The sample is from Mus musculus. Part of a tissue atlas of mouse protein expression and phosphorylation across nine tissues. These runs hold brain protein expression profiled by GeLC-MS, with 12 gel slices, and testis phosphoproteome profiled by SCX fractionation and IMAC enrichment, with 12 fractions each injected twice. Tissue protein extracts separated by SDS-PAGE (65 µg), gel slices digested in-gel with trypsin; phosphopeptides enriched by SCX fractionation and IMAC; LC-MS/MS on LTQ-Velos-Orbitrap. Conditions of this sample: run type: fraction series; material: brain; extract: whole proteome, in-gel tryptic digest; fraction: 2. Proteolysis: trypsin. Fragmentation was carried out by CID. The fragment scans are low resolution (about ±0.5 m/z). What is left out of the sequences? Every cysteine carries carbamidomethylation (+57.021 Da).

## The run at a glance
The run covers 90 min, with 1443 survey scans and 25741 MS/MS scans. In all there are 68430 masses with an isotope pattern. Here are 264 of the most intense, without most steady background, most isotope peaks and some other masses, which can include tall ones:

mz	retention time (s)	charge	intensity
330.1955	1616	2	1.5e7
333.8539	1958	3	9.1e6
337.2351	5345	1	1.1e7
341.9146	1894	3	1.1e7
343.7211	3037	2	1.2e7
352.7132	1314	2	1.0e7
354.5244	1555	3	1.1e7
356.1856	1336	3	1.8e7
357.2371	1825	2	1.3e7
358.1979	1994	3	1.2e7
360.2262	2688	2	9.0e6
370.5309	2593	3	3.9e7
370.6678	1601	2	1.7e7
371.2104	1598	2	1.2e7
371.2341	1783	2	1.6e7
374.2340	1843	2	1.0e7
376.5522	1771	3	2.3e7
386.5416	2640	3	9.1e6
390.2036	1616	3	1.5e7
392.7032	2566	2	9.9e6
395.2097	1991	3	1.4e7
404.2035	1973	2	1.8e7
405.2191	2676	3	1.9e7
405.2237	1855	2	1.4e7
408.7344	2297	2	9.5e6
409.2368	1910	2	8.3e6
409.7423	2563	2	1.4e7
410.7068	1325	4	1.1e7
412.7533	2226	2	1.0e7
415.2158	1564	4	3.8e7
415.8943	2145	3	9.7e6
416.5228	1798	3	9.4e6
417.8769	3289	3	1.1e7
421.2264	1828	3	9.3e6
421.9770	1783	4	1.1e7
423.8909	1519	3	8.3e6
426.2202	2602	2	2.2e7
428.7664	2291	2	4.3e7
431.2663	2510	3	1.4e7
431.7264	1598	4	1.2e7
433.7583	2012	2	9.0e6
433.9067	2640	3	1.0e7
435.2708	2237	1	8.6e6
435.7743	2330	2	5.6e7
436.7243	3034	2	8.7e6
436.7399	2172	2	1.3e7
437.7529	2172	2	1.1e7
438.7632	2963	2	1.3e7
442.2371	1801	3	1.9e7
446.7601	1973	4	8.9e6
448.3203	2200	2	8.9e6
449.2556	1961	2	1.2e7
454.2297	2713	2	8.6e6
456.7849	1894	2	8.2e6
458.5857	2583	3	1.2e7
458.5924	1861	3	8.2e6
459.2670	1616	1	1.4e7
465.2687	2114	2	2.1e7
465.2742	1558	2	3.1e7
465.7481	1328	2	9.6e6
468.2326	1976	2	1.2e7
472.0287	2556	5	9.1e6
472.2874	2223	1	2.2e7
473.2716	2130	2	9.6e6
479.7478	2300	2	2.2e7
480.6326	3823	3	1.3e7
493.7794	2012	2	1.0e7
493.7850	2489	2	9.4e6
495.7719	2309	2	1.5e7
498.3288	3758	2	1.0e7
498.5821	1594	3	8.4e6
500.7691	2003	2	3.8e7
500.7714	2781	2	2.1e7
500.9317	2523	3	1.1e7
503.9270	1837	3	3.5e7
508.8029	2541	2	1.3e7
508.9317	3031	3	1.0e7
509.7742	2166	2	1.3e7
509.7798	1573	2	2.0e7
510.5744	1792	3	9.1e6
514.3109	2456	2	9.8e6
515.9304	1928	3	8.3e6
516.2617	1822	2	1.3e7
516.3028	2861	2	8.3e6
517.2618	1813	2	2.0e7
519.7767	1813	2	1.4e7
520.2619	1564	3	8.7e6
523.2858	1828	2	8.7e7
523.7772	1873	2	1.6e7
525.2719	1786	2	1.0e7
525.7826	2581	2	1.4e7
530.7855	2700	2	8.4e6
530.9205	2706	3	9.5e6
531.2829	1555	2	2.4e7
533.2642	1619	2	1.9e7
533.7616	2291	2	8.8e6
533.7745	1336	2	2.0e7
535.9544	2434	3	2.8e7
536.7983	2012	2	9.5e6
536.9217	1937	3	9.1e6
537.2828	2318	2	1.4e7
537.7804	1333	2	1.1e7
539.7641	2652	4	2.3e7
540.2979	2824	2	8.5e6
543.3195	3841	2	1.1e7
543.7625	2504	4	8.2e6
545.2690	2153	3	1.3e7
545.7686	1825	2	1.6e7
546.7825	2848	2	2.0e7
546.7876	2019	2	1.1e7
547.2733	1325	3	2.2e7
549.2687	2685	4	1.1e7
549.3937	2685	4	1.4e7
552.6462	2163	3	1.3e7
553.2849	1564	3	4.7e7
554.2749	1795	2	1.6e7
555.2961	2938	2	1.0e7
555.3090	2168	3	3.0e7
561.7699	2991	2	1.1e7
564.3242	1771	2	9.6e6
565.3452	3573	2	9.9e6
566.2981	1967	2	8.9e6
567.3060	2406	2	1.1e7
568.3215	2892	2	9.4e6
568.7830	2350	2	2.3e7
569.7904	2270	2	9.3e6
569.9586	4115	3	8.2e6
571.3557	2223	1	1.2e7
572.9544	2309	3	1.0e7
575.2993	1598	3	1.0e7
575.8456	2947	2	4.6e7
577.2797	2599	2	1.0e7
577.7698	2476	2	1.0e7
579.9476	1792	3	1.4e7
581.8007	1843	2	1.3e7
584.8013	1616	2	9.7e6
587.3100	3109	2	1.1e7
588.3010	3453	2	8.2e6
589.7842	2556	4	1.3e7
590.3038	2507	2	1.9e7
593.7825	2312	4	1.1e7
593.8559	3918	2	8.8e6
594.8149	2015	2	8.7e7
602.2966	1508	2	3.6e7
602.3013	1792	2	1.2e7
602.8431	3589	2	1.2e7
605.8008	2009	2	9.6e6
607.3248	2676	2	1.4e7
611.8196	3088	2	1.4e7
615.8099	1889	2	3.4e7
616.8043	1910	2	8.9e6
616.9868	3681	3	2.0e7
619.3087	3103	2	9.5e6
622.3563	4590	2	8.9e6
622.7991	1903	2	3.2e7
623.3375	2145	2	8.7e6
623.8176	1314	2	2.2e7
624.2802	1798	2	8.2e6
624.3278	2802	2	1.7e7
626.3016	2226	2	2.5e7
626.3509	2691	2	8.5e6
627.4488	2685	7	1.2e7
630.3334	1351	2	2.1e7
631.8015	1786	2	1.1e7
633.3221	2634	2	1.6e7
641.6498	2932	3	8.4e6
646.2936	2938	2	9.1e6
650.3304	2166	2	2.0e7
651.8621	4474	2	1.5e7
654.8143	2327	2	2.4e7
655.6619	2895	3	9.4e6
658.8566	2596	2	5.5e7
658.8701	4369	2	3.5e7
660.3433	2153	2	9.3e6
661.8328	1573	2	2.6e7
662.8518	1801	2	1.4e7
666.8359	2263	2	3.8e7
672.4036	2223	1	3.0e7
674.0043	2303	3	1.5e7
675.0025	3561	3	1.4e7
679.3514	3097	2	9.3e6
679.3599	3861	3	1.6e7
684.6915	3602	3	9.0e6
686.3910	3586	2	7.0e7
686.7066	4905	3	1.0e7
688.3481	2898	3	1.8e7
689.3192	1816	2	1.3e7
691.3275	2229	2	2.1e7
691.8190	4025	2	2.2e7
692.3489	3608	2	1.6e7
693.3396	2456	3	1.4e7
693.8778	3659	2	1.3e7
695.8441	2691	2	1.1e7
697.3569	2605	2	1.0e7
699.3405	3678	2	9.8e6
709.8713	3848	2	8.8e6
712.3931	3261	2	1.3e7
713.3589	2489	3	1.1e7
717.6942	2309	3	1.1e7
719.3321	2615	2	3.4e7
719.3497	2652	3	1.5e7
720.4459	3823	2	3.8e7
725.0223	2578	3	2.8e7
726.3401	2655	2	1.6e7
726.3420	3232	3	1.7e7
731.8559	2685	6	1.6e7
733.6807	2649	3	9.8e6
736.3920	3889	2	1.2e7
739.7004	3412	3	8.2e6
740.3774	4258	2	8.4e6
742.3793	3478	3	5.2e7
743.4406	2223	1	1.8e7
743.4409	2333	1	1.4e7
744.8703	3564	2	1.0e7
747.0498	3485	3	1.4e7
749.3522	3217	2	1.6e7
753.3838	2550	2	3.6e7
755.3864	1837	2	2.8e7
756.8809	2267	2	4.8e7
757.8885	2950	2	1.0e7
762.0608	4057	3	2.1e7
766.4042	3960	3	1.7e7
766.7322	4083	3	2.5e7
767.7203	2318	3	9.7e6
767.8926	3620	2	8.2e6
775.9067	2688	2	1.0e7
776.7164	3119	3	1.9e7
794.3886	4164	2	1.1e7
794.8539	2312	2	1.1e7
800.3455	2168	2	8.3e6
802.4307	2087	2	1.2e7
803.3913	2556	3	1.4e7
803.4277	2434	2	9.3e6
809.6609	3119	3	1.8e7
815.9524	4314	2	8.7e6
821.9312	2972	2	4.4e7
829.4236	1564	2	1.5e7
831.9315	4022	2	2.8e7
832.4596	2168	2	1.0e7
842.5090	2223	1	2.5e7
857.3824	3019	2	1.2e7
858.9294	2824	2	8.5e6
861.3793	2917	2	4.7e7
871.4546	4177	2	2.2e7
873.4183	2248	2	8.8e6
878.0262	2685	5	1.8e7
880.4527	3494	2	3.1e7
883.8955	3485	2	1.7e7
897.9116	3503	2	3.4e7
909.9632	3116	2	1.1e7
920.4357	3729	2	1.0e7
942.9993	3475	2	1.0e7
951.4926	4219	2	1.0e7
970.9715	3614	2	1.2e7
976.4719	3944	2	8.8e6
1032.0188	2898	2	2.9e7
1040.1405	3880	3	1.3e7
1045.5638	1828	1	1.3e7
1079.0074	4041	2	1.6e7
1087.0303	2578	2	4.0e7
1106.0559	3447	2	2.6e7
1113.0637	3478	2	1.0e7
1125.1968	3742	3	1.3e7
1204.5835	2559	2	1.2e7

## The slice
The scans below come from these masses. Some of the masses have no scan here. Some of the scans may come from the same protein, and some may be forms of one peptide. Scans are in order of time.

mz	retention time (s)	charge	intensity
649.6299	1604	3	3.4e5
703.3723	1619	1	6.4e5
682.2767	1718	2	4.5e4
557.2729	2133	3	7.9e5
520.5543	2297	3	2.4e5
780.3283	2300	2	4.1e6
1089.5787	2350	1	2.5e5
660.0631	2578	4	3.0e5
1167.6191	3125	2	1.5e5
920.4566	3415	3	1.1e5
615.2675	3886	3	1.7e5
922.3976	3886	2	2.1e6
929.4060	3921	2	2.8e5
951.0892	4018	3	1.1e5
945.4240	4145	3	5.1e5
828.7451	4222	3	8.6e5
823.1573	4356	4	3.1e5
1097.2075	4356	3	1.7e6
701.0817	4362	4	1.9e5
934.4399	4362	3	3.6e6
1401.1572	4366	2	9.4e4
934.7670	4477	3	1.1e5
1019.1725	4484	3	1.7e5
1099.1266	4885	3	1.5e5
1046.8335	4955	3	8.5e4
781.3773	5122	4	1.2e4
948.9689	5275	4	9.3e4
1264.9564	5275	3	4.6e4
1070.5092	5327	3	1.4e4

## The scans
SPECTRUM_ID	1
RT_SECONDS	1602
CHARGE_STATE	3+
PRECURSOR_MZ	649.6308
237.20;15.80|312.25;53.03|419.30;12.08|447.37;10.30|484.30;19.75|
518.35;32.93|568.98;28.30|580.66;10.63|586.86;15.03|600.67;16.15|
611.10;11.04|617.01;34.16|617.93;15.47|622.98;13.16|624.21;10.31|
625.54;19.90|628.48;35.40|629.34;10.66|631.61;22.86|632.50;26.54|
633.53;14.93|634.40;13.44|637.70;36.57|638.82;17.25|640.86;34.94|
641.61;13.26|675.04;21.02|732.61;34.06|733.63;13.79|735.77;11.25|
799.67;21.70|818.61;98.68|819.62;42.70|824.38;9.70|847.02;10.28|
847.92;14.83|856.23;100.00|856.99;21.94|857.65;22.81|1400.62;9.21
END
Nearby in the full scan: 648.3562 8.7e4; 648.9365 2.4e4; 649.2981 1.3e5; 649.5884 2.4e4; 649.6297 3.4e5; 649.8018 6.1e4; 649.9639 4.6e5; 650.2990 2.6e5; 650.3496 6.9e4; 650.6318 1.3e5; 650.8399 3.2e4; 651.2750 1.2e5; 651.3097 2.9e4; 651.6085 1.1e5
Suggested sequence: VHLENM(+15.99)GSHDIVDGN(+0.98)HR, very low
From: Spectrin beta chain, non-erythrocytic 1 (Sptbn1, Q62261) (or a close relative), if the peptide is right
Ions assigned: 237.20: b2 | 312.25: y2 | 484.30: y4 | 568.98: b10++ | 625.54: b11++ | 675.04: b12++ | 732.61: b13++ | 799.67: y14++ | 818.61: b15++ | 847.02: y15-H2O++ | 856.23: y15++

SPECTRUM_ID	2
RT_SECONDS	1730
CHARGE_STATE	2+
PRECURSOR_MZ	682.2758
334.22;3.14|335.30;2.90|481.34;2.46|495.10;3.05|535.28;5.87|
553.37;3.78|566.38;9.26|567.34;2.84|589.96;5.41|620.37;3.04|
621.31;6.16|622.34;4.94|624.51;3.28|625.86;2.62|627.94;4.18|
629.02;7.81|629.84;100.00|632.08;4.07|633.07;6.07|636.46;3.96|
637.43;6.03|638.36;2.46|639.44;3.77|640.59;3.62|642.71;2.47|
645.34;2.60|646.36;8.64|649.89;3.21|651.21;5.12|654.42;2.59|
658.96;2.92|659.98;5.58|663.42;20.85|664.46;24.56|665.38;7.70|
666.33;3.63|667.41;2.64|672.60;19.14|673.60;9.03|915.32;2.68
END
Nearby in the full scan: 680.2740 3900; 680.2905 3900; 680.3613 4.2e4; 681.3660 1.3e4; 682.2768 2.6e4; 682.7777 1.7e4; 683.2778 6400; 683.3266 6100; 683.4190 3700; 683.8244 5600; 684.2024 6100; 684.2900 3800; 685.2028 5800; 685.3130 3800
Suggested sequence: unidentified

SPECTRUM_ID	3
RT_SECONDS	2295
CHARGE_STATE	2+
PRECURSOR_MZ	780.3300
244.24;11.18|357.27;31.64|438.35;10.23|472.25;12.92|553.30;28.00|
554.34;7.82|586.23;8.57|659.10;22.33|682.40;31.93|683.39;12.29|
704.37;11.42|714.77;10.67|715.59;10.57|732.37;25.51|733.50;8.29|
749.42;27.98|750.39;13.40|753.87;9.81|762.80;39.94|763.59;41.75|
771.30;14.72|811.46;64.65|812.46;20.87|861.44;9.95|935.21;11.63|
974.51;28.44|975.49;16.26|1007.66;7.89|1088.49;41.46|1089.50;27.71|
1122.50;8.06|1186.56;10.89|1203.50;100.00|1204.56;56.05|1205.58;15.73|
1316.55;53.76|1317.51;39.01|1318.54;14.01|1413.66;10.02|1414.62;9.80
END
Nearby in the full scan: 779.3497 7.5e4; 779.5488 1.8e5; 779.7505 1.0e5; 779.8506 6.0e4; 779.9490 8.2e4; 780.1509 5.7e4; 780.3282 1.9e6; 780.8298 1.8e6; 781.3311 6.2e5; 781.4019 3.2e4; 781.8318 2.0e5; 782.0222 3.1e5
Suggested sequence: NEIDNYEEDYQK, very high
From: Spectrin beta chain, non-erythrocytic 1 (Sptbn1, Q62261)
Ions assigned: 244.24: b2 | 357.27: b3 | 438.35: y3 | 472.25: b4 | 553.30: y4 | 554.34: y4 M+1 | 586.23: b5 | 659.10: y10++ | 682.40: y5 | 683.39: y5 M+1 | 732.37: b6-NH3 | 733.50: b6-NH3 M+1 | 749.42: b6 | 750.39: b6 M+1 | 771.30: parent-H2O++ | 811.46: y6 | 812.46: y6 M+1 | 861.44: b7-NH3 | 974.51: y7 | 975.49: y7 M+1 | 1007.66: b8 | 1088.49: y8 | 1089.50: y8 M+1 | 1122.50: b9 | 1186.56: y9-NH3 | 1203.50: y9 | 1204.56: y9 M+1 | 1316.55: y10 | 1317.51: y10 M+1 | 1413.66: b11 | 1414.62: b11 M+1

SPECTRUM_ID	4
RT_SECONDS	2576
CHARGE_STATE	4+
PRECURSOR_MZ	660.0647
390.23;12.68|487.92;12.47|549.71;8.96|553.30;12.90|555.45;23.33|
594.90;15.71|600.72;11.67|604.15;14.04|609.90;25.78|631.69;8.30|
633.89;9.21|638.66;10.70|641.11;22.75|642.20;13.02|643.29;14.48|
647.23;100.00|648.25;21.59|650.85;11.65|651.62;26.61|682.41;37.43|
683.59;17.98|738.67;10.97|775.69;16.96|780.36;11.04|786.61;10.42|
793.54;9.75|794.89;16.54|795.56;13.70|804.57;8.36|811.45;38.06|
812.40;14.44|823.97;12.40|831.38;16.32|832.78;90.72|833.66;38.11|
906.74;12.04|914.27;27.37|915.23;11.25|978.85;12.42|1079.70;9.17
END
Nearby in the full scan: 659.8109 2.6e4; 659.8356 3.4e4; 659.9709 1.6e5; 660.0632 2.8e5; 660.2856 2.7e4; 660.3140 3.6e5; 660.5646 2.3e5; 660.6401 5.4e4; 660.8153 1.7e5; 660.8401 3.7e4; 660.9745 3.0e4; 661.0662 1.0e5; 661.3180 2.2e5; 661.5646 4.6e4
Suggested sequence: LLTQHEN(+0.98)IKNEIDNYEEDYQK, very low; alternatively LLTQHENIKN(+0.98)EIDNYEEDYQK, very low; alternatively LLTQ(+0.98)HENIKNEIDNYEEDYQK, very low; alternatively LLTQHENIKNEIDN(+0.98)YEEDYQK, very low
The peaks do not settle the modification site.
From: Spectrin beta chain, non-erythrocytic 1 (Sptbn1, Q62261), if the peptide is right
Ions assigned, taking the likeliest candidate: 487.92: y7++ | 553.30: y4 | 609.90: b15+++ | 682.41: y5 | 683.59: y5 M+1 | 775.69: b13++ | 780.36: y12++ | 804.57: y19+++ | 811.45: y6 | 812.40: y6 M+1 | 831.38: b20+++ | 832.78: b14++ | 914.27: b15++ | 978.85: b16++

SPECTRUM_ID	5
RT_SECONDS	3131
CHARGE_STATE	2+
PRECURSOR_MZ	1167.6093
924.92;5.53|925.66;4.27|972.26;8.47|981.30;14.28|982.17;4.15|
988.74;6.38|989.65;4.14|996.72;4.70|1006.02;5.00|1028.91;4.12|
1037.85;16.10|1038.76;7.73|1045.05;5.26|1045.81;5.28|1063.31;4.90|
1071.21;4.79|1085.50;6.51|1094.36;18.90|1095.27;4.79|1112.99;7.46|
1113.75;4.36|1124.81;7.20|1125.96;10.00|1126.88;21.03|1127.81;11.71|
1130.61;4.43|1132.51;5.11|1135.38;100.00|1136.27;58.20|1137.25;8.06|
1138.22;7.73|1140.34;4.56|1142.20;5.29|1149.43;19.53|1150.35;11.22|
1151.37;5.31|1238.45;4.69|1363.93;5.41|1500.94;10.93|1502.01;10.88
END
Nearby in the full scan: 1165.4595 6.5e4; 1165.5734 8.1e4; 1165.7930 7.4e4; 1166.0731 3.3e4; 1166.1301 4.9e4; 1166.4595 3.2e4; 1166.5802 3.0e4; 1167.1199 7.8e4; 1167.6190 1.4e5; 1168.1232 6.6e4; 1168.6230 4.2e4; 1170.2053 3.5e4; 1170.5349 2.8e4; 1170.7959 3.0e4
Suggested sequence: M(+15.99)PLATSTDHGHN(+0.98)LQTVQLLIK, very low; alternatively M(+15.99)PLATSTDHGHNLQTVQLLIK as its M+1 isotope, very low; alternatively M(+15.99)PLATSTDHGHNLQ(+0.98)TVQLLIK, very low; alternatively M(+15.99)PLATSTDHGHNLQTVQ(+0.98)LLIK, very low
From: Spectrin beta chain, non-erythrocytic 1 (Sptbn1, Q62261), if the peptide is right
Ions assigned, taking the likeliest candidate: 925.66: y8-NH3 | 1094.36: y20++

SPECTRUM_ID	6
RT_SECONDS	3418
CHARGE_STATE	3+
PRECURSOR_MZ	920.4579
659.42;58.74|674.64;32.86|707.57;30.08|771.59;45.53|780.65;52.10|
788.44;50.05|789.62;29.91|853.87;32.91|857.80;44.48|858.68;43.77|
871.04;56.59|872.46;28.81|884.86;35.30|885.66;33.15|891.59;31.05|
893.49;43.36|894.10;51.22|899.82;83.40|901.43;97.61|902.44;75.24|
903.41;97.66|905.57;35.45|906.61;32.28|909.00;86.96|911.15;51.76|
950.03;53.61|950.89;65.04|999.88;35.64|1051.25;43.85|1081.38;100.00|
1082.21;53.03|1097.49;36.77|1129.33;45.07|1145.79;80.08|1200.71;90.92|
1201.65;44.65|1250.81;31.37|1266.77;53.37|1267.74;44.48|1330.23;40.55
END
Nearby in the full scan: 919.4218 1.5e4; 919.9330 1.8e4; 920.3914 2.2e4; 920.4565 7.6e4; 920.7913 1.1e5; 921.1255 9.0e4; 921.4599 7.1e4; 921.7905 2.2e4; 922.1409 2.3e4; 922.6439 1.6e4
Suggested sequence: LNNQEYVLAHTEM(+15.99)PTTLEGAEAAIK, very high
From: Spectrin beta chain, non-erythrocytic 1 (Sptbn1, Q62261)
Ions assigned: 659.42: y7 | 674.64: y13++ | 780.65: b13++ | 788.44: y8 | 893.49: y17++ | 901.43: y9 | 950.03: y18++ | 999.88: y19++ | 1051.25: b18++ | 1081.38: y20++ | 1145.79: y21++ | 1200.71: y12 | 1201.65: y12 M+1 | 1250.81: b23++ | 1266.77: y23++

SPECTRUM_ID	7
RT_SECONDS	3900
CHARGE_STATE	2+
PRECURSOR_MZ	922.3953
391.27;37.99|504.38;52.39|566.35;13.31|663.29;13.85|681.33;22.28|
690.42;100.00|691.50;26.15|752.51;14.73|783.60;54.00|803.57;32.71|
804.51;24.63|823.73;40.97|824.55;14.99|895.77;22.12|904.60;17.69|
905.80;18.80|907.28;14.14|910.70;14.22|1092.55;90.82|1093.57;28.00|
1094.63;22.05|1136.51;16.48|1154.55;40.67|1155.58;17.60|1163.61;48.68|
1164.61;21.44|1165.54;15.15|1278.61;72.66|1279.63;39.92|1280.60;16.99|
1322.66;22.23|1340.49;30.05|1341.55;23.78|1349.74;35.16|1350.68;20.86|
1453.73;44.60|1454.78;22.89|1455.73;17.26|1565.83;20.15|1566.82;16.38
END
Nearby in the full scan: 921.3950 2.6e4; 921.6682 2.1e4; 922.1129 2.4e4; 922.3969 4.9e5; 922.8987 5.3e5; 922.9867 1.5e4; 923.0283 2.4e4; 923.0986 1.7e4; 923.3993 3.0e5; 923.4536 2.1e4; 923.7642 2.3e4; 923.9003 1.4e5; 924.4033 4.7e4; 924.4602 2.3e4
Suggested sequence: MFSEADACELWIDEK, very high
From: Spectrin beta chain, non-erythrocytic 1 (Sptbn1, Q62261)
Ions assigned: 391.27: y3 | 504.38: y4 | 566.35: b5 | 663.29: b6-H2O | 681.33: b6 | 690.42: y5 | 691.50: y5 M+1 | 752.51: b7 | 783.60: y13++ | 803.57: y6 | 1092.55: y8 | 1093.57: y8 M+1 | 1136.51: b10-H2O | 1154.55: b10 | 1155.58: b10 M+1 | 1163.61: y9 | 1164.61: y9 M+1 | 1278.61: y10 | 1279.63: y10 M+1 | 1322.66: b11-H2O | 1340.49: b11 | 1341.55: b11 M+1 | 1349.74: y11 | 1350.68: y11 M+1 | 1453.73: b12 | 1454.78: b12 M+1 | 1565.83: y13 | 1566.82: y13 M+1

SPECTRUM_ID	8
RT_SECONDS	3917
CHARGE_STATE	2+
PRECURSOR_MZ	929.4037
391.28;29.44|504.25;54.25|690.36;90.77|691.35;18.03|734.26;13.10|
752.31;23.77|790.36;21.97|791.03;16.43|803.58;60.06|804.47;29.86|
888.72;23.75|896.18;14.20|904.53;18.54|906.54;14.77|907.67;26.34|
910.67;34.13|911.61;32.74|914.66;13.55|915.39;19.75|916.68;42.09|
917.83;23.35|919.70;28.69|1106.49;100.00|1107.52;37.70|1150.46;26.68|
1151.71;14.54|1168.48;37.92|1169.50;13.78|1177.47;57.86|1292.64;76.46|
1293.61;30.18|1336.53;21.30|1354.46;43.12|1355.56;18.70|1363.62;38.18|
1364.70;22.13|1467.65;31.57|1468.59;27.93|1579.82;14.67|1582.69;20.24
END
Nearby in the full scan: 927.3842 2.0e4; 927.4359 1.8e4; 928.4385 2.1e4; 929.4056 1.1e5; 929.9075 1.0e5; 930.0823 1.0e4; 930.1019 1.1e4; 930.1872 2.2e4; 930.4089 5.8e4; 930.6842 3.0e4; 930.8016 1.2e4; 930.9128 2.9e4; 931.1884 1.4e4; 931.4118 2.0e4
Relative to scan 7, this peptide measures about 14.02 Da heavier. Recurring here: scan 7's b7, y3, y4, y5 and y6. Shifted by that mass: scan 7's b10 to 1168.48, b11 to 1354.46, b12 to 1467.65, y8 to 1106.49, y9 to 1177.47.
Suggested sequence: MFSEADACE(+14.02)LWIDEK, high
From: Spectrin beta chain, non-erythrocytic 1 (Sptbn1, Q62261)
Ions assigned: 391.28: y3 | 504.25: y4 | 690.36: y5 | 691.35: y5 M+1 | 734.26: b7-H2O | 752.31: b7 | 790.36: y13++ | 803.58: y6 | 804.47: y6 M+1 | 1106.49: y8 | 1107.52: y8 M+1 | 1150.46: b10-H2O | 1168.48: b10 | 1169.50: b10 M+1 | 1177.47: y9 | 1292.64: y10 | 1293.61: y10 M+1 | 1336.53: b11-H2O | 1354.46: b11 | 1355.56: b11 M+1 | 1363.62: y11 | 1364.70: y11 M+1 | 1467.65: b12 | 1468.59: b12 M+1 | 1579.82: y13 | 1582.69: b13

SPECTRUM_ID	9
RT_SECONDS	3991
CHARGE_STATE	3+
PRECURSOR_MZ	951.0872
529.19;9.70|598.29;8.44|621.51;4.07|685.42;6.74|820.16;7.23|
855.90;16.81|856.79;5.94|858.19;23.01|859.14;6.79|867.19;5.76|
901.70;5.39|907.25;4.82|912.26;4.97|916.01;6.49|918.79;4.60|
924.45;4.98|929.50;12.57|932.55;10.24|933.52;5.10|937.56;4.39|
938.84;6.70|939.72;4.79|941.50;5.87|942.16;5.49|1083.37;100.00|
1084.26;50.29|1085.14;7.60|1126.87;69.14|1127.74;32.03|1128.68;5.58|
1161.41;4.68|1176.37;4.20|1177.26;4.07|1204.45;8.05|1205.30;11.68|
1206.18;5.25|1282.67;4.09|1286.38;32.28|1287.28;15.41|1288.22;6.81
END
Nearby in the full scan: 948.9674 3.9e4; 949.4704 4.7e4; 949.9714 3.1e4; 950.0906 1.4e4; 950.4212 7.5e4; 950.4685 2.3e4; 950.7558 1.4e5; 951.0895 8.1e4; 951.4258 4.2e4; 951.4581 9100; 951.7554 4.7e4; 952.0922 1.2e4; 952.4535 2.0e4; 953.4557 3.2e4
Suggested sequence: MM(+15.99)YGVSPWGDAPIDFEN(+0.98)SAHVPCPR as its M+1 isotope, low; alternatively M(+15.99)MYGVSPWGDAPIDFENSAHVPCPR as its M+2 isotope, very low; alternatively MM(+15.99)YGVSPWGDAPIDFENSAHVPCPR as its M+2 isotope, very low
From: Acetyl-CoA carboxylase 1 (Acaca, Q5SWU9)
Ions assigned, taking the likeliest candidate: 529.19: y4 | 598.29: b5 | 685.42: b6 | 855.90: y15++ | 858.19: y23+++ | 942.16: y17++ | 1083.37: y19++ | 1126.87: y20++ | 1205.30: y22++ | 1286.38: y23++

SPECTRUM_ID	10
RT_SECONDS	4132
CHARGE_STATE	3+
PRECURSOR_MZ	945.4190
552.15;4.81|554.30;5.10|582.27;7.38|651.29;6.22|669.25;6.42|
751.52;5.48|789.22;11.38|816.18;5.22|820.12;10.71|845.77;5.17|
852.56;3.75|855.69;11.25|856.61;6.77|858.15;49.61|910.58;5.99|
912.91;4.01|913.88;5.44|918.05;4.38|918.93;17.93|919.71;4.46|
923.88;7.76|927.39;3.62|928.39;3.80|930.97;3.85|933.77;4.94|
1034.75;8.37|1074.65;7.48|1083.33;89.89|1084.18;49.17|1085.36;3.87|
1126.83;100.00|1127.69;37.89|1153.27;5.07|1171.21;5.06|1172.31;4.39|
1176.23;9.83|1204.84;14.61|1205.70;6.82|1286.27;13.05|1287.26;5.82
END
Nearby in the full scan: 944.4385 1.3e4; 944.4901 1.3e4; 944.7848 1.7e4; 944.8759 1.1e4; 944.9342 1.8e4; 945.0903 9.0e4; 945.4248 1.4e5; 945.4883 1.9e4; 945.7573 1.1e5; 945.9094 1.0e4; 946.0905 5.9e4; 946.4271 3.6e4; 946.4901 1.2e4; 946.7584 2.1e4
Suggested sequence: MMYGVSPWGDAPIDFEN(+0.98)SAHVPCPR, very low
From: Acetyl-CoA carboxylase 1 (Acaca, Q5SWU9), if the peptide is right
Ions assigned: 582.27: b5 | 651.29: b6-H2O | 669.25: b6 | 820.12: y14++ | 855.69: y15++ | 858.15: y23+++ | 1034.75: y18++ | 1083.33: y19++ | 1126.83: y20++ | 1176.23: y21++ | 1204.84: y22++ | 1286.27: y23++

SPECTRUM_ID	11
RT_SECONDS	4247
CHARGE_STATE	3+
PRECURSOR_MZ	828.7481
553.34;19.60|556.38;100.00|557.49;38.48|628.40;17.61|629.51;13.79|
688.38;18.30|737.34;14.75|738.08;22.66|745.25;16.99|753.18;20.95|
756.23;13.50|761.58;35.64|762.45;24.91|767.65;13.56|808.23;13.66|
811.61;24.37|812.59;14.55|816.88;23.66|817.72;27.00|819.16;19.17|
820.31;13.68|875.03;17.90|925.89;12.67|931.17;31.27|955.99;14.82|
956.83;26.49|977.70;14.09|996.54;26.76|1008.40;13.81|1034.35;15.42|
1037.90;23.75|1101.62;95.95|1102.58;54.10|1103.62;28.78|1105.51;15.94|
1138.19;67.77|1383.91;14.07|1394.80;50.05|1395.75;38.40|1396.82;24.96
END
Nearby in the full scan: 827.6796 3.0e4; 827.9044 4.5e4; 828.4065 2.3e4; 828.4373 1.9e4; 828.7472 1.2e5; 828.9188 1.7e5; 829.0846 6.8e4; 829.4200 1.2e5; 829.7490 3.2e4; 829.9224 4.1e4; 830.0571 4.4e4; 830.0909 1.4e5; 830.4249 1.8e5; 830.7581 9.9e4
Suggested sequence: SN(+0.98)AHYNLQNAFNLAEQHLGLTK, very low; alternatively SNAHYN(+0.98)LQNAFNLAEQHLGLTK, very low; alternatively SNAHYNLQNAFN(+0.98)LAEQHLGLTK, very low; alternatively SNAHYNLQN(+0.98)AFNLAEQHLGLTK, very low
The peaks do not settle the modification site.
From: Spectrin beta chain, non-erythrocytic 1 (Sptbn1, Q62261), if the peptide is right
Ions assigned, taking the likeliest candidate: 688.38: b6 or b12++ | 738.08: y19+++ | 745.25: b13++ | 761.58: y20+++ | 955.99: y17++ | 977.70: b17++ | 996.54: y9 | 1034.35: b18++ | 1037.90: y18++

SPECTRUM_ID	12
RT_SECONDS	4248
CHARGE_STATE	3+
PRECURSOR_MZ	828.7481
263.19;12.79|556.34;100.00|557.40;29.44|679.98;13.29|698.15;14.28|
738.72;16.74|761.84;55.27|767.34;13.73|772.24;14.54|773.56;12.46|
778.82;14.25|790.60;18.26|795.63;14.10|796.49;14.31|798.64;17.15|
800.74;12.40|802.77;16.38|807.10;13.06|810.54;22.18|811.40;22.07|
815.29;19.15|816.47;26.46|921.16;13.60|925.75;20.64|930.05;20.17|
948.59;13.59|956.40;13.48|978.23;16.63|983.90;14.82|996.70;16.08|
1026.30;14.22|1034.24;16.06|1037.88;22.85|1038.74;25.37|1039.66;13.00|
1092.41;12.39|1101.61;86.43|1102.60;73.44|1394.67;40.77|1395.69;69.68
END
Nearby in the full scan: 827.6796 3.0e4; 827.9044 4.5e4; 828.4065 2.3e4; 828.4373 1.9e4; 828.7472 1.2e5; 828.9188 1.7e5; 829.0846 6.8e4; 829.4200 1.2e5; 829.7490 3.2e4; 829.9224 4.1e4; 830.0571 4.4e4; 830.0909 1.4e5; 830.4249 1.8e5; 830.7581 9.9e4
Suggested sequence: SNAHYNLQNAFN(+0.98)LAEQHLGLTK, low; alternatively SNAHYNLQN(+0.98)AFNLAEQHLGLTK, very low; alternatively SNAHYNLQ(+0.98)NAFNLAEQHLGLTK, very low; alternatively SNAHYN(+0.98)LQNAFNLAEQHLGLTK, very low
The peaks do not settle the modification site.
From: Spectrin beta chain, non-erythrocytic 1 (Sptbn1, Q62261)
Ions assigned, taking the likeliest candidate: 556.34: b5-NH3 | 761.84: y20+++ | 778.82: y14++ | 796.49: y7 | 925.75: y8 | 996.70: y9 | 1034.24: b18++

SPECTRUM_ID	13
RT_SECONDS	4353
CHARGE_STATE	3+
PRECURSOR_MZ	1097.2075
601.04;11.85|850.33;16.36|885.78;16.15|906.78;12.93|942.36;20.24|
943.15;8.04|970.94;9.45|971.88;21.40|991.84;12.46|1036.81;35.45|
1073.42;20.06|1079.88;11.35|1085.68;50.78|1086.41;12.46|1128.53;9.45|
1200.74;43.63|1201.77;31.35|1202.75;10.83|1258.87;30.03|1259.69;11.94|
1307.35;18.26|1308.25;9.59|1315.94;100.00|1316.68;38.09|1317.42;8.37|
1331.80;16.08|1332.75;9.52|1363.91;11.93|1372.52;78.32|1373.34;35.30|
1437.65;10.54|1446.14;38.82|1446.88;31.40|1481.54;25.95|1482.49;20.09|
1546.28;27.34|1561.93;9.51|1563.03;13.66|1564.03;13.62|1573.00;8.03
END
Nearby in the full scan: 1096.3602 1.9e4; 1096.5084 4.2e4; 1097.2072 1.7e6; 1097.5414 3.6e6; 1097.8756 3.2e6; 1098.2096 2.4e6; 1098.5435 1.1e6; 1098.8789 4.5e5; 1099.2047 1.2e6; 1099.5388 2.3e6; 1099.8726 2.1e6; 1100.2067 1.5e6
Suggested sequence: QAEAFLNNQEYVLAHTEMPTTLEGAEAAIK, high
From: Spectrin beta chain, non-erythrocytic 1 (Sptbn1, Q62261)
Ions assigned: 601.04: y12++ | 850.33: y16++ | 885.78: y17++ | 906.78: b16-H2O++ or b16-NH3++ | 942.36: y18++ | 970.94: b17-H2O++ | 991.84: y19++ | 1073.42: y20++ | 1128.53: b10-NH3 or y21-H2O++ | 1200.74: y12 | 1258.87: y23++ | 1307.35: b23-H2O++ or y24-NH3++ | 1315.94: y24++ or b23++ | 1331.80: y13 | 1332.75: y13 M+1 | 1372.52: y25++ | 1446.14: y26++ | 1481.54: y27++ | 1561.93: y15

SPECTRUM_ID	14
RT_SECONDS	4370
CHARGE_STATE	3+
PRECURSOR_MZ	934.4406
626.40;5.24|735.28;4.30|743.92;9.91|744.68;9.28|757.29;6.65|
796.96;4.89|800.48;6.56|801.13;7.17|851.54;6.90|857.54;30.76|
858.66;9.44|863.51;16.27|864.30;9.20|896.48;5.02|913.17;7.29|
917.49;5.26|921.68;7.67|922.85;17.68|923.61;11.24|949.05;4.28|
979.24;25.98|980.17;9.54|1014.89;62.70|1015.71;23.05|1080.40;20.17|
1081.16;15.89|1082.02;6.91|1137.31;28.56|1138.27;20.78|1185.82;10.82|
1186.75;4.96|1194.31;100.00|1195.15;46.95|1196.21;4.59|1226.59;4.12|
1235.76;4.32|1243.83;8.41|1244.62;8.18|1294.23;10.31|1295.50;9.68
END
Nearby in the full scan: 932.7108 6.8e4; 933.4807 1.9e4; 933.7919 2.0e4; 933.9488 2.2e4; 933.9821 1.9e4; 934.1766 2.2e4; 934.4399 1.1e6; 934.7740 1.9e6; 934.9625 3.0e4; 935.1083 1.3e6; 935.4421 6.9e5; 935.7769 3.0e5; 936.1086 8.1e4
Suggested sequence: VDTVNNMADELINSGHSDAATIAEWK, high
From: Spectrin beta chain, non-erythrocytic 1 (Sptbn1, Q62261)
Ions assigned: 626.40: b6-NH3 | 743.92: y14++ | 757.29: b7-NH3 | 921.68: y17++ | 979.24: y18++ | 1014.89: y19++ | 1080.40: y20++ | 1137.31: y21++ | 1194.31: y22++ | 1243.83: y23++ | 1294.23: y24++

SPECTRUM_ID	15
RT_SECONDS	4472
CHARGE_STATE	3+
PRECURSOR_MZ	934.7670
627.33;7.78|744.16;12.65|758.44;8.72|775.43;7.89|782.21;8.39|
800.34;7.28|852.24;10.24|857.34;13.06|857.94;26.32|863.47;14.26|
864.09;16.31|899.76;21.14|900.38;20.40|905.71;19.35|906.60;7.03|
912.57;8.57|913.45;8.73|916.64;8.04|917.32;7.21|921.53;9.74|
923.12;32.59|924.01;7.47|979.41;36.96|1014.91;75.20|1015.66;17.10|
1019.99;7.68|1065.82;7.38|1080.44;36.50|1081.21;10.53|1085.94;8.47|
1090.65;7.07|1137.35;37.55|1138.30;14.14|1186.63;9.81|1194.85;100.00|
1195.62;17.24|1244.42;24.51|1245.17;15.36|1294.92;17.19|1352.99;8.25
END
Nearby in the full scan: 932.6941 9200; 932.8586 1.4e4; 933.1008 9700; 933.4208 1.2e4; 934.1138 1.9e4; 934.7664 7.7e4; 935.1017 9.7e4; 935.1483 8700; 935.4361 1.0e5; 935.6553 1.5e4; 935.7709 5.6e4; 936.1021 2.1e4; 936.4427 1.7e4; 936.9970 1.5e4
Suggested sequence: VDTVNN(+0.98)MADELINSGHSDAATIAEWK, very low; alternatively VDTVNNMADELIN(+0.98)SGHSDAATIAEWK, very low; alternatively VDTVN(+0.98)NMADELINSGHSDAATIAEWK, very low
The peaks do not settle the modification site.
From: Spectrin beta chain, non-erythrocytic 1 (Sptbn1, Q62261), if the peptide is right
Ions assigned, taking the likeliest candidate: 627.33: b6-NH3 | 744.16: y14++ | 775.43: b7 | 857.34: y16++ | 863.47: y24+++ | 899.76: b17++ | 912.57: y17-H2O++ | 921.53: y17++ | 979.41: y18++ | 1014.91: y19++ | 1080.44: y20++ | 1090.65: b10 | 1137.35: y21++ | 1194.85: y22++ | 1244.42: y23++ | 1294.92: y24++

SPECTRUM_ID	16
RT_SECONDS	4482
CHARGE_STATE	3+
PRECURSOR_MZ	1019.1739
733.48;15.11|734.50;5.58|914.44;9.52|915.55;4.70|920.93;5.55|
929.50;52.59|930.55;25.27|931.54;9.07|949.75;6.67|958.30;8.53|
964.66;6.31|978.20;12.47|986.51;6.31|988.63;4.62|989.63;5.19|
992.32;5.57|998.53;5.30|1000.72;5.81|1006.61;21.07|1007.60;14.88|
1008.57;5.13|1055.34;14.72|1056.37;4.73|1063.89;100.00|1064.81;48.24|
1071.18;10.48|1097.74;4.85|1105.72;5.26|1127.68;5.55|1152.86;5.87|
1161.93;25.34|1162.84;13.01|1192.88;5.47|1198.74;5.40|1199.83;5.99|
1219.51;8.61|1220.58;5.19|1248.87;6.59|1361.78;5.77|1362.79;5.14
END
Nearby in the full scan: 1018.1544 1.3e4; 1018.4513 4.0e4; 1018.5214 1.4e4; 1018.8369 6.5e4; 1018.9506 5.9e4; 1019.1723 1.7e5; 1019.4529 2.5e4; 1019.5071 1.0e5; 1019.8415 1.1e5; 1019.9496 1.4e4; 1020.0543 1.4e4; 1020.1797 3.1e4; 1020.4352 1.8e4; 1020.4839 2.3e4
Suggested sequence: M(+15.99)ADHYVPVPGGPNNNNYANVELILDIAK as its M+1 isotope, moderate
From: Acetyl-CoA carboxylase 1 (Acaca, Q5SWU9), if the peptide is right
Ions assigned: 733.48: b14++ or b6 | 914.44: y8 | 915.55: y8 M+1 | 929.50: b8 | 930.55: b8 M+1 | 958.30: y17++ | 964.66: b18++ | 986.51: y18++ | 1063.89: y20++ | 1071.18: b20++ | 1127.68: y10 | 1161.93: y22++ | 1198.74: y11 | 1219.51: b12-H2O | 1220.58: b12-H2O M+1 | 1248.87: b23++ | 1361.78: y12

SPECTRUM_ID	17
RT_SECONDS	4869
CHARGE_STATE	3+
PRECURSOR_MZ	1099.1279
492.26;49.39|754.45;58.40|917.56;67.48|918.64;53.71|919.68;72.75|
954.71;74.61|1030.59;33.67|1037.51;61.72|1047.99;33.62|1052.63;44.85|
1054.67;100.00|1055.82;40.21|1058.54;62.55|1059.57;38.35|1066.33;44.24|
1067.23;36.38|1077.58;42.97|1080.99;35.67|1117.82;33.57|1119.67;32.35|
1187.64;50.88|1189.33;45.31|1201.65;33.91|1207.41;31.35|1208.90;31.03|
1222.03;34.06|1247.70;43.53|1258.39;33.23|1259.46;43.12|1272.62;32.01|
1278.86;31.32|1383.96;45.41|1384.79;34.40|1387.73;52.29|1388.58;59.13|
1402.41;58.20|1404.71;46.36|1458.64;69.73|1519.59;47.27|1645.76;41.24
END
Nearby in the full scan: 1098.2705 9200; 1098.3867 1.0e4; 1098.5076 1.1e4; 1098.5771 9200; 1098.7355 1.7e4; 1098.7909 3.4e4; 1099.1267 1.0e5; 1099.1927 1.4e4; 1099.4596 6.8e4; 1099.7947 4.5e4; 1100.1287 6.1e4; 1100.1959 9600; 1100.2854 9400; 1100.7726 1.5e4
Suggested sequence: AQQYYFDAAEAEAWM(+15.99)SEQELYMMSEEK as its M+1 isotope, high
From: Spectrin beta chain, non-erythrocytic 1 (Sptbn1, Q62261)
Ions assigned: 492.26: y4 | 754.45: y6 | 917.56: y7 | 954.71: y15++ | 1030.59: y8 | 1054.67: y17++ | 1058.54: b9 | 1059.57: b9 M+1 | 1187.64: b10 | 1247.70: y21++ | 1387.73: b12 | 1402.41: b23++

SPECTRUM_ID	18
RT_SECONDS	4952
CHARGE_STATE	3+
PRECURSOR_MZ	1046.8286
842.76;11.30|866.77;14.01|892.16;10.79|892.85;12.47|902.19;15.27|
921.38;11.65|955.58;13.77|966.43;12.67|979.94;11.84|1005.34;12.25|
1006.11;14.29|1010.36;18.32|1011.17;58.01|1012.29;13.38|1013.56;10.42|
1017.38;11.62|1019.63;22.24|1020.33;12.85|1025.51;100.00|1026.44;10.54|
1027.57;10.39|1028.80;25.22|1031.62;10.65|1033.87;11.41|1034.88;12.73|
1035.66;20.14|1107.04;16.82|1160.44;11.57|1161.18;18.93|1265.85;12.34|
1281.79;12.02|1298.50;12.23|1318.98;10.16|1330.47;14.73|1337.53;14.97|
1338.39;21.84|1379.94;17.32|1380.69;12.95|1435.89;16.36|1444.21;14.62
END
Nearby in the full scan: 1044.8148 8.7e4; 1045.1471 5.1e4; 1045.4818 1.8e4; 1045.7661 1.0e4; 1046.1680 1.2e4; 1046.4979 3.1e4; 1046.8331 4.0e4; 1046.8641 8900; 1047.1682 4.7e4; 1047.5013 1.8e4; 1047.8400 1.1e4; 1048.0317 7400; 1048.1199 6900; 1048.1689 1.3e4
Suggested sequence: HNQVESIFLSAIDM(+15.99)YGHQFCIEN(+0.98)LQK, very low; alternatively HNQVESIFLSAIDM(+15.99)YGHQ(+0.98)FCIENLQK, very low; alternatively HNQVESIFLSAIDM(+15.99)YGHQFCIENLQ(+0.98)K, very low; alternatively HNQVESIFLSAIDM(+15.99)YGHQFCIENLQK as its M+1 isotope, very low
From: Acetyl-CoA carboxylase 1 (Acaca, Q5SWU9)
Ions assigned, taking the likeliest candidate: 842.76: y13++ | 955.58: b8 or b24+++ | 979.94: b17++ | 1318.98: b22++ | 1444.21: y24++

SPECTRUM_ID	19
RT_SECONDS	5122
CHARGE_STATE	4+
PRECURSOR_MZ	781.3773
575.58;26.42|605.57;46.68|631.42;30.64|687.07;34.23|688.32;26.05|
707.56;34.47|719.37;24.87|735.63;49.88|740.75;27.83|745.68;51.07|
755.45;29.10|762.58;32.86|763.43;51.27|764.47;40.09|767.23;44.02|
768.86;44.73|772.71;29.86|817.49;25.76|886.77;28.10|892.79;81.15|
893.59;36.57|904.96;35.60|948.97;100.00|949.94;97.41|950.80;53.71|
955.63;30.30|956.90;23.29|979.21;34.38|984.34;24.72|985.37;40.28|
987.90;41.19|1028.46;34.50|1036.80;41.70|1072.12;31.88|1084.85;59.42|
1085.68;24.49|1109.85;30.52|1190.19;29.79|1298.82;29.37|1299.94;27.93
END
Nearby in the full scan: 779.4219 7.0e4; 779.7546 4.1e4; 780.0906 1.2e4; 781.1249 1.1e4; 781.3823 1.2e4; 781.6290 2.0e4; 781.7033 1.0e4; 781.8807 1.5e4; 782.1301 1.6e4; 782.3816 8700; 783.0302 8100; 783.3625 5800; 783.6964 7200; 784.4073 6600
Suggested sequence: none found

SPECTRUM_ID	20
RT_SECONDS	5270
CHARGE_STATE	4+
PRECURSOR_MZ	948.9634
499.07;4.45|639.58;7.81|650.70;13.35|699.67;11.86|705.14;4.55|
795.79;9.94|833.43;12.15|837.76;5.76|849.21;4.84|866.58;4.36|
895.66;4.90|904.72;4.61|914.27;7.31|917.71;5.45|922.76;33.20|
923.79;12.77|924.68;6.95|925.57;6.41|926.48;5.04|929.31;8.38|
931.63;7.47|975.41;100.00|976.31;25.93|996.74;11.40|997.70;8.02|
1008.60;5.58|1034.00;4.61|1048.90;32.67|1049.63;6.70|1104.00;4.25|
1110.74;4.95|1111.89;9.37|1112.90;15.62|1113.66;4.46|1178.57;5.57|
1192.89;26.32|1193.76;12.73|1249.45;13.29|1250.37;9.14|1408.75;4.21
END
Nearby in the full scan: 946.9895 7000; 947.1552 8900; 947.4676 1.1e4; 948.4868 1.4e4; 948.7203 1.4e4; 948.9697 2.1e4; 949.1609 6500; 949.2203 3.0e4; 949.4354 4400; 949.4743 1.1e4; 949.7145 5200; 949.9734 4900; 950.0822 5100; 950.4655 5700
Suggested sequence: EMAQYASNITSVLCQFPSQQIANILDSHAATLN(+0.98)R, very low; alternatively EMAQYASNITSVLCQFPSQQIAN(+0.98)ILDSHAATLNR, very low; alternatively EMAQYASNITSVLCQ(+0.98)FPSQQIANILDSHAATLNR, very low; alternatively EMAQYASNITSVLCQFPSQ(+0.98)QIANILDSHAATLNR, very low
The peaks do not settle the modification site.
From: Acetyl-CoA carboxylase 1 (Acaca, Q5SWU9), if the peptide is right
Ions assigned, taking the likeliest candidate: 650.70: y18+++ | 699.67: y19+++ | 795.79: y21+++ | 833.43: y22+++ | 866.58: y23+++ | 922.76: b16++ | 929.31: y25+++ | 975.41: y18++ | 1008.60: b9 | 1034.00: y28+++ | 1048.90: y19++ | 1111.89: y30+++ | 1112.90: y20++ | 1192.89: y21++ | 1249.45: y22++ | 1408.75: b13

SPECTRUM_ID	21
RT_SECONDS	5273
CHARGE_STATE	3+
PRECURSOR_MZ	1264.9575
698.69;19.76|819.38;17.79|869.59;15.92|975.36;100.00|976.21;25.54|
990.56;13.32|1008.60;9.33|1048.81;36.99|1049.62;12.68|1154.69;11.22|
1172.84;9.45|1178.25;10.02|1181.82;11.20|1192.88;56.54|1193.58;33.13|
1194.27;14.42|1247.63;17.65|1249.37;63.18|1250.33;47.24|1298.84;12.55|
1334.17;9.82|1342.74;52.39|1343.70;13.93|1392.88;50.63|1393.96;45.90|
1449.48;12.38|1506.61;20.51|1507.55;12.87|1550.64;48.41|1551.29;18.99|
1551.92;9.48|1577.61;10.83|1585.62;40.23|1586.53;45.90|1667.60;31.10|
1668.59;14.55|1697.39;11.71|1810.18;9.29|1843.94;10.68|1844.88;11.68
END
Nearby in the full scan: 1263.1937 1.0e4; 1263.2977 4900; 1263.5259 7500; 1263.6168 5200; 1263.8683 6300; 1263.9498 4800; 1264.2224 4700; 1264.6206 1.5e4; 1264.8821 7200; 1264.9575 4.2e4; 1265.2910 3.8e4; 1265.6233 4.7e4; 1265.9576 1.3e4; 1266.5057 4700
Suggested sequence: EMAQYASNITSVLCQFPSQQIAN(+0.98)ILDSHAATLNR, low; alternatively EMAQYASNITSVLCQFPSQQ(+0.98)IANILDSHAATLNR, very low; alternatively EMAQYASNITSVLCQFPSQQIANILDSHAATLN(+0.98)R, very low; alternatively EMAQYASNITSVLCQFPSQ(+0.98)QIANILDSHAATLNR, very low
The peaks do not settle the modification site.
From: Acetyl-CoA carboxylase 1 (Acaca, Q5SWU9), if the peptide is right
Ions assigned, taking the likeliest candidate: 819.38: y15++ | 869.59: y8 | 975.36: y18++ | 990.56: b9-H2O | 1008.60: b9 | 1048.81: y19++ | 1154.69: y31+++ | 1192.88: y21++ | 1249.37: y22++ | 1342.74: y24++ | 1392.88: y25++ | 1506.61: b27++ or y27++ | 1550.64: y28++ or b14-H2O | 1585.62: y29++ | 1667.60: y30++ | 1810.18: b33++ | 1843.94: b16 | 1844.88: b16 M+1

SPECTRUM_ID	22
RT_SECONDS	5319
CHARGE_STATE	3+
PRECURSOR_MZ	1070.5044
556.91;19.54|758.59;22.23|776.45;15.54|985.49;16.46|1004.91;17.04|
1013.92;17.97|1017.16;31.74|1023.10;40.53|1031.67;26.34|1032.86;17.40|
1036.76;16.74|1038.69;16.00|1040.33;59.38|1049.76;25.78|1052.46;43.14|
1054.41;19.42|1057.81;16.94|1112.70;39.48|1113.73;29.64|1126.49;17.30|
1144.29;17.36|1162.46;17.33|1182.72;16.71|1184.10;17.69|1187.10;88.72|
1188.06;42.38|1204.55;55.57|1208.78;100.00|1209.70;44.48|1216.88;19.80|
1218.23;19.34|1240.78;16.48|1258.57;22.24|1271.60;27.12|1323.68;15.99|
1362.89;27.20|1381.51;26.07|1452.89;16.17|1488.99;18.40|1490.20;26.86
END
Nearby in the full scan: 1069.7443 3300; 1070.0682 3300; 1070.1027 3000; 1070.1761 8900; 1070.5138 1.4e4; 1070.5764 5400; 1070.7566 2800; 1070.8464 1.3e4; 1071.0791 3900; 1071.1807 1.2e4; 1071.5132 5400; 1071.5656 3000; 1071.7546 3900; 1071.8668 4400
Suggested sequence: GQWLSGFFDYGSFSEIM(+15.99)QPWAQTVVVGR as its M+1 isotope, very low; alternatively GQ(+0.98)WLSGFFDYGSFSEIM(+15.99)QPWAQTVVVGR, very low; alternatively GQWLSGFFDYGSFSEIM(+15.99)Q(+0.98)PWAQTVVVGR, very low
From: Acetyl-CoA carboxylase 1 (Acaca, Q5SWU9), if the peptide is right
Ions assigned, taking the likeliest candidate: 556.91: y10++ | 758.59: y7 | 776.45: b7 | 1004.91: y18++ | 1038.69: b9 | 1040.33: b18-H2O++ | 1112.70: y10 | 1113.73: y10 M+1 | 1240.78: y11 | 1258.57: b11 | 1362.89: y24++

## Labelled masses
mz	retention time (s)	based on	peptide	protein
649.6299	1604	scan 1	VHLENM(+15.99)GSHDIVDGN(+0.98)HR (only a guess)	Sptbn1 (or a close relative), if the peptide is right
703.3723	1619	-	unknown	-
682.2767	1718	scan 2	unknown	-
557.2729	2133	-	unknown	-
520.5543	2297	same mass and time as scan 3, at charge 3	NEIDNYEEDYQK	Sptbn1
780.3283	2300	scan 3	NEIDNYEEDYQK	Sptbn1
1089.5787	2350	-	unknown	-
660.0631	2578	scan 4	LLTQHEN(+0.98)IKNEIDNYEEDYQK (only a guess)	Sptbn1, if the peptide is right
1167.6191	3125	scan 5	M(+15.99)PLATSTDHGHN(+0.98)LQTVQLLIK (only a guess)	Sptbn1, if the peptide is right
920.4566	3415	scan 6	LNNQEYVLAHTEM(+15.99)PTTLEGAEAAIK	Sptbn1
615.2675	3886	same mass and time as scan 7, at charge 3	MFSEADACELWIDEK	Sptbn1
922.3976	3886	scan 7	MFSEADACELWIDEK	Sptbn1
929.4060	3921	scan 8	MFSEADACE(+14.02)LWIDEK	Sptbn1
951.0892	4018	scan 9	MM(+15.99)YGVSPWGDAPIDFEN(+0.98)SAHVPCPR as its M+1 isotope (modification uncertain)	Acaca
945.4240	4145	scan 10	MMYGVSPWGDAPIDFEN(+0.98)SAHVPCPR (only a guess)	Acaca, if the peptide is right
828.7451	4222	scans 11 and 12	SNAHYNLQNAFN(+0.98)LAEQHLGLTK (site uncertain)	Sptbn1
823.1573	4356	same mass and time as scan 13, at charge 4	QAEAFLNNQEYVLAHTEMPTTLEGAEAAIK	Sptbn1
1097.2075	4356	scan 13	QAEAFLNNQEYVLAHTEMPTTLEGAEAAIK	Sptbn1
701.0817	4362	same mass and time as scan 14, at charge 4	VDTVNNMADELINSGHSDAATIAEWK	Sptbn1
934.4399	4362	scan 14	VDTVNNMADELINSGHSDAATIAEWK	Sptbn1
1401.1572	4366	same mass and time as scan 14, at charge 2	VDTVNNMADELINSGHSDAATIAEWK	Sptbn1
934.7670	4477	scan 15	VDTVNN(+0.98)MADELINSGHSDAATIAEWK (only a guess)	Sptbn1, if the peptide is right
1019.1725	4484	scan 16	M(+15.99)ADHYVPVPGGPNNNNYANVELILDIAK as its M+1 isotope (uncertain)	Acaca, if the peptide is right
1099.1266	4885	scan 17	AQQYYFDAAEAEAWM(+15.99)SEQELYMMSEEK as its M+1 isotope	Sptbn1
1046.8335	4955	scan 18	HNQVESIFLSAIDM(+15.99)YGHQFCIEN(+0.98)LQK (modification uncertain)	Acaca
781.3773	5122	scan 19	unknown	-
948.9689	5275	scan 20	EMAQYASNITSVLCQFPSQQIANILDSHAATLN(+0.98)R (only a guess)	Acaca, if the peptide is right
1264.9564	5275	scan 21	EMAQYASNITSVLCQFPSQQIAN(+0.98)ILDSHAATLNR (uncertain)	Acaca, if the peptide is right
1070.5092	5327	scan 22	GQWLSGFFDYGSFSEIM(+15.99)QPWAQTVVVGR as its M+1 isotope (only a guess)	Acaca, if the peptide is right

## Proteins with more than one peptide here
- Scans 3, 6, 7, 8, 12, 13, 14 and 17: 7 peptides of Spectrin beta chain, non-erythrocytic 1 (Sptbn1, Q62261). These scans cover residues 228-249, 854-868, 1109-1120, 1180-1209, 1594-1620 and 1755-1780 of its 2363 residues. Scans 1, 4, 5, 11 and 15 may belong here too.
- Scans 9 and 18: 2 peptides of Acetyl-CoA carboxylase 1 (Acaca, Q5SWU9). These scans cover residues 477-501 and 1096-1121 of its 2345 residues. Scans 10, 16, 20, 21 and 22 may belong here too.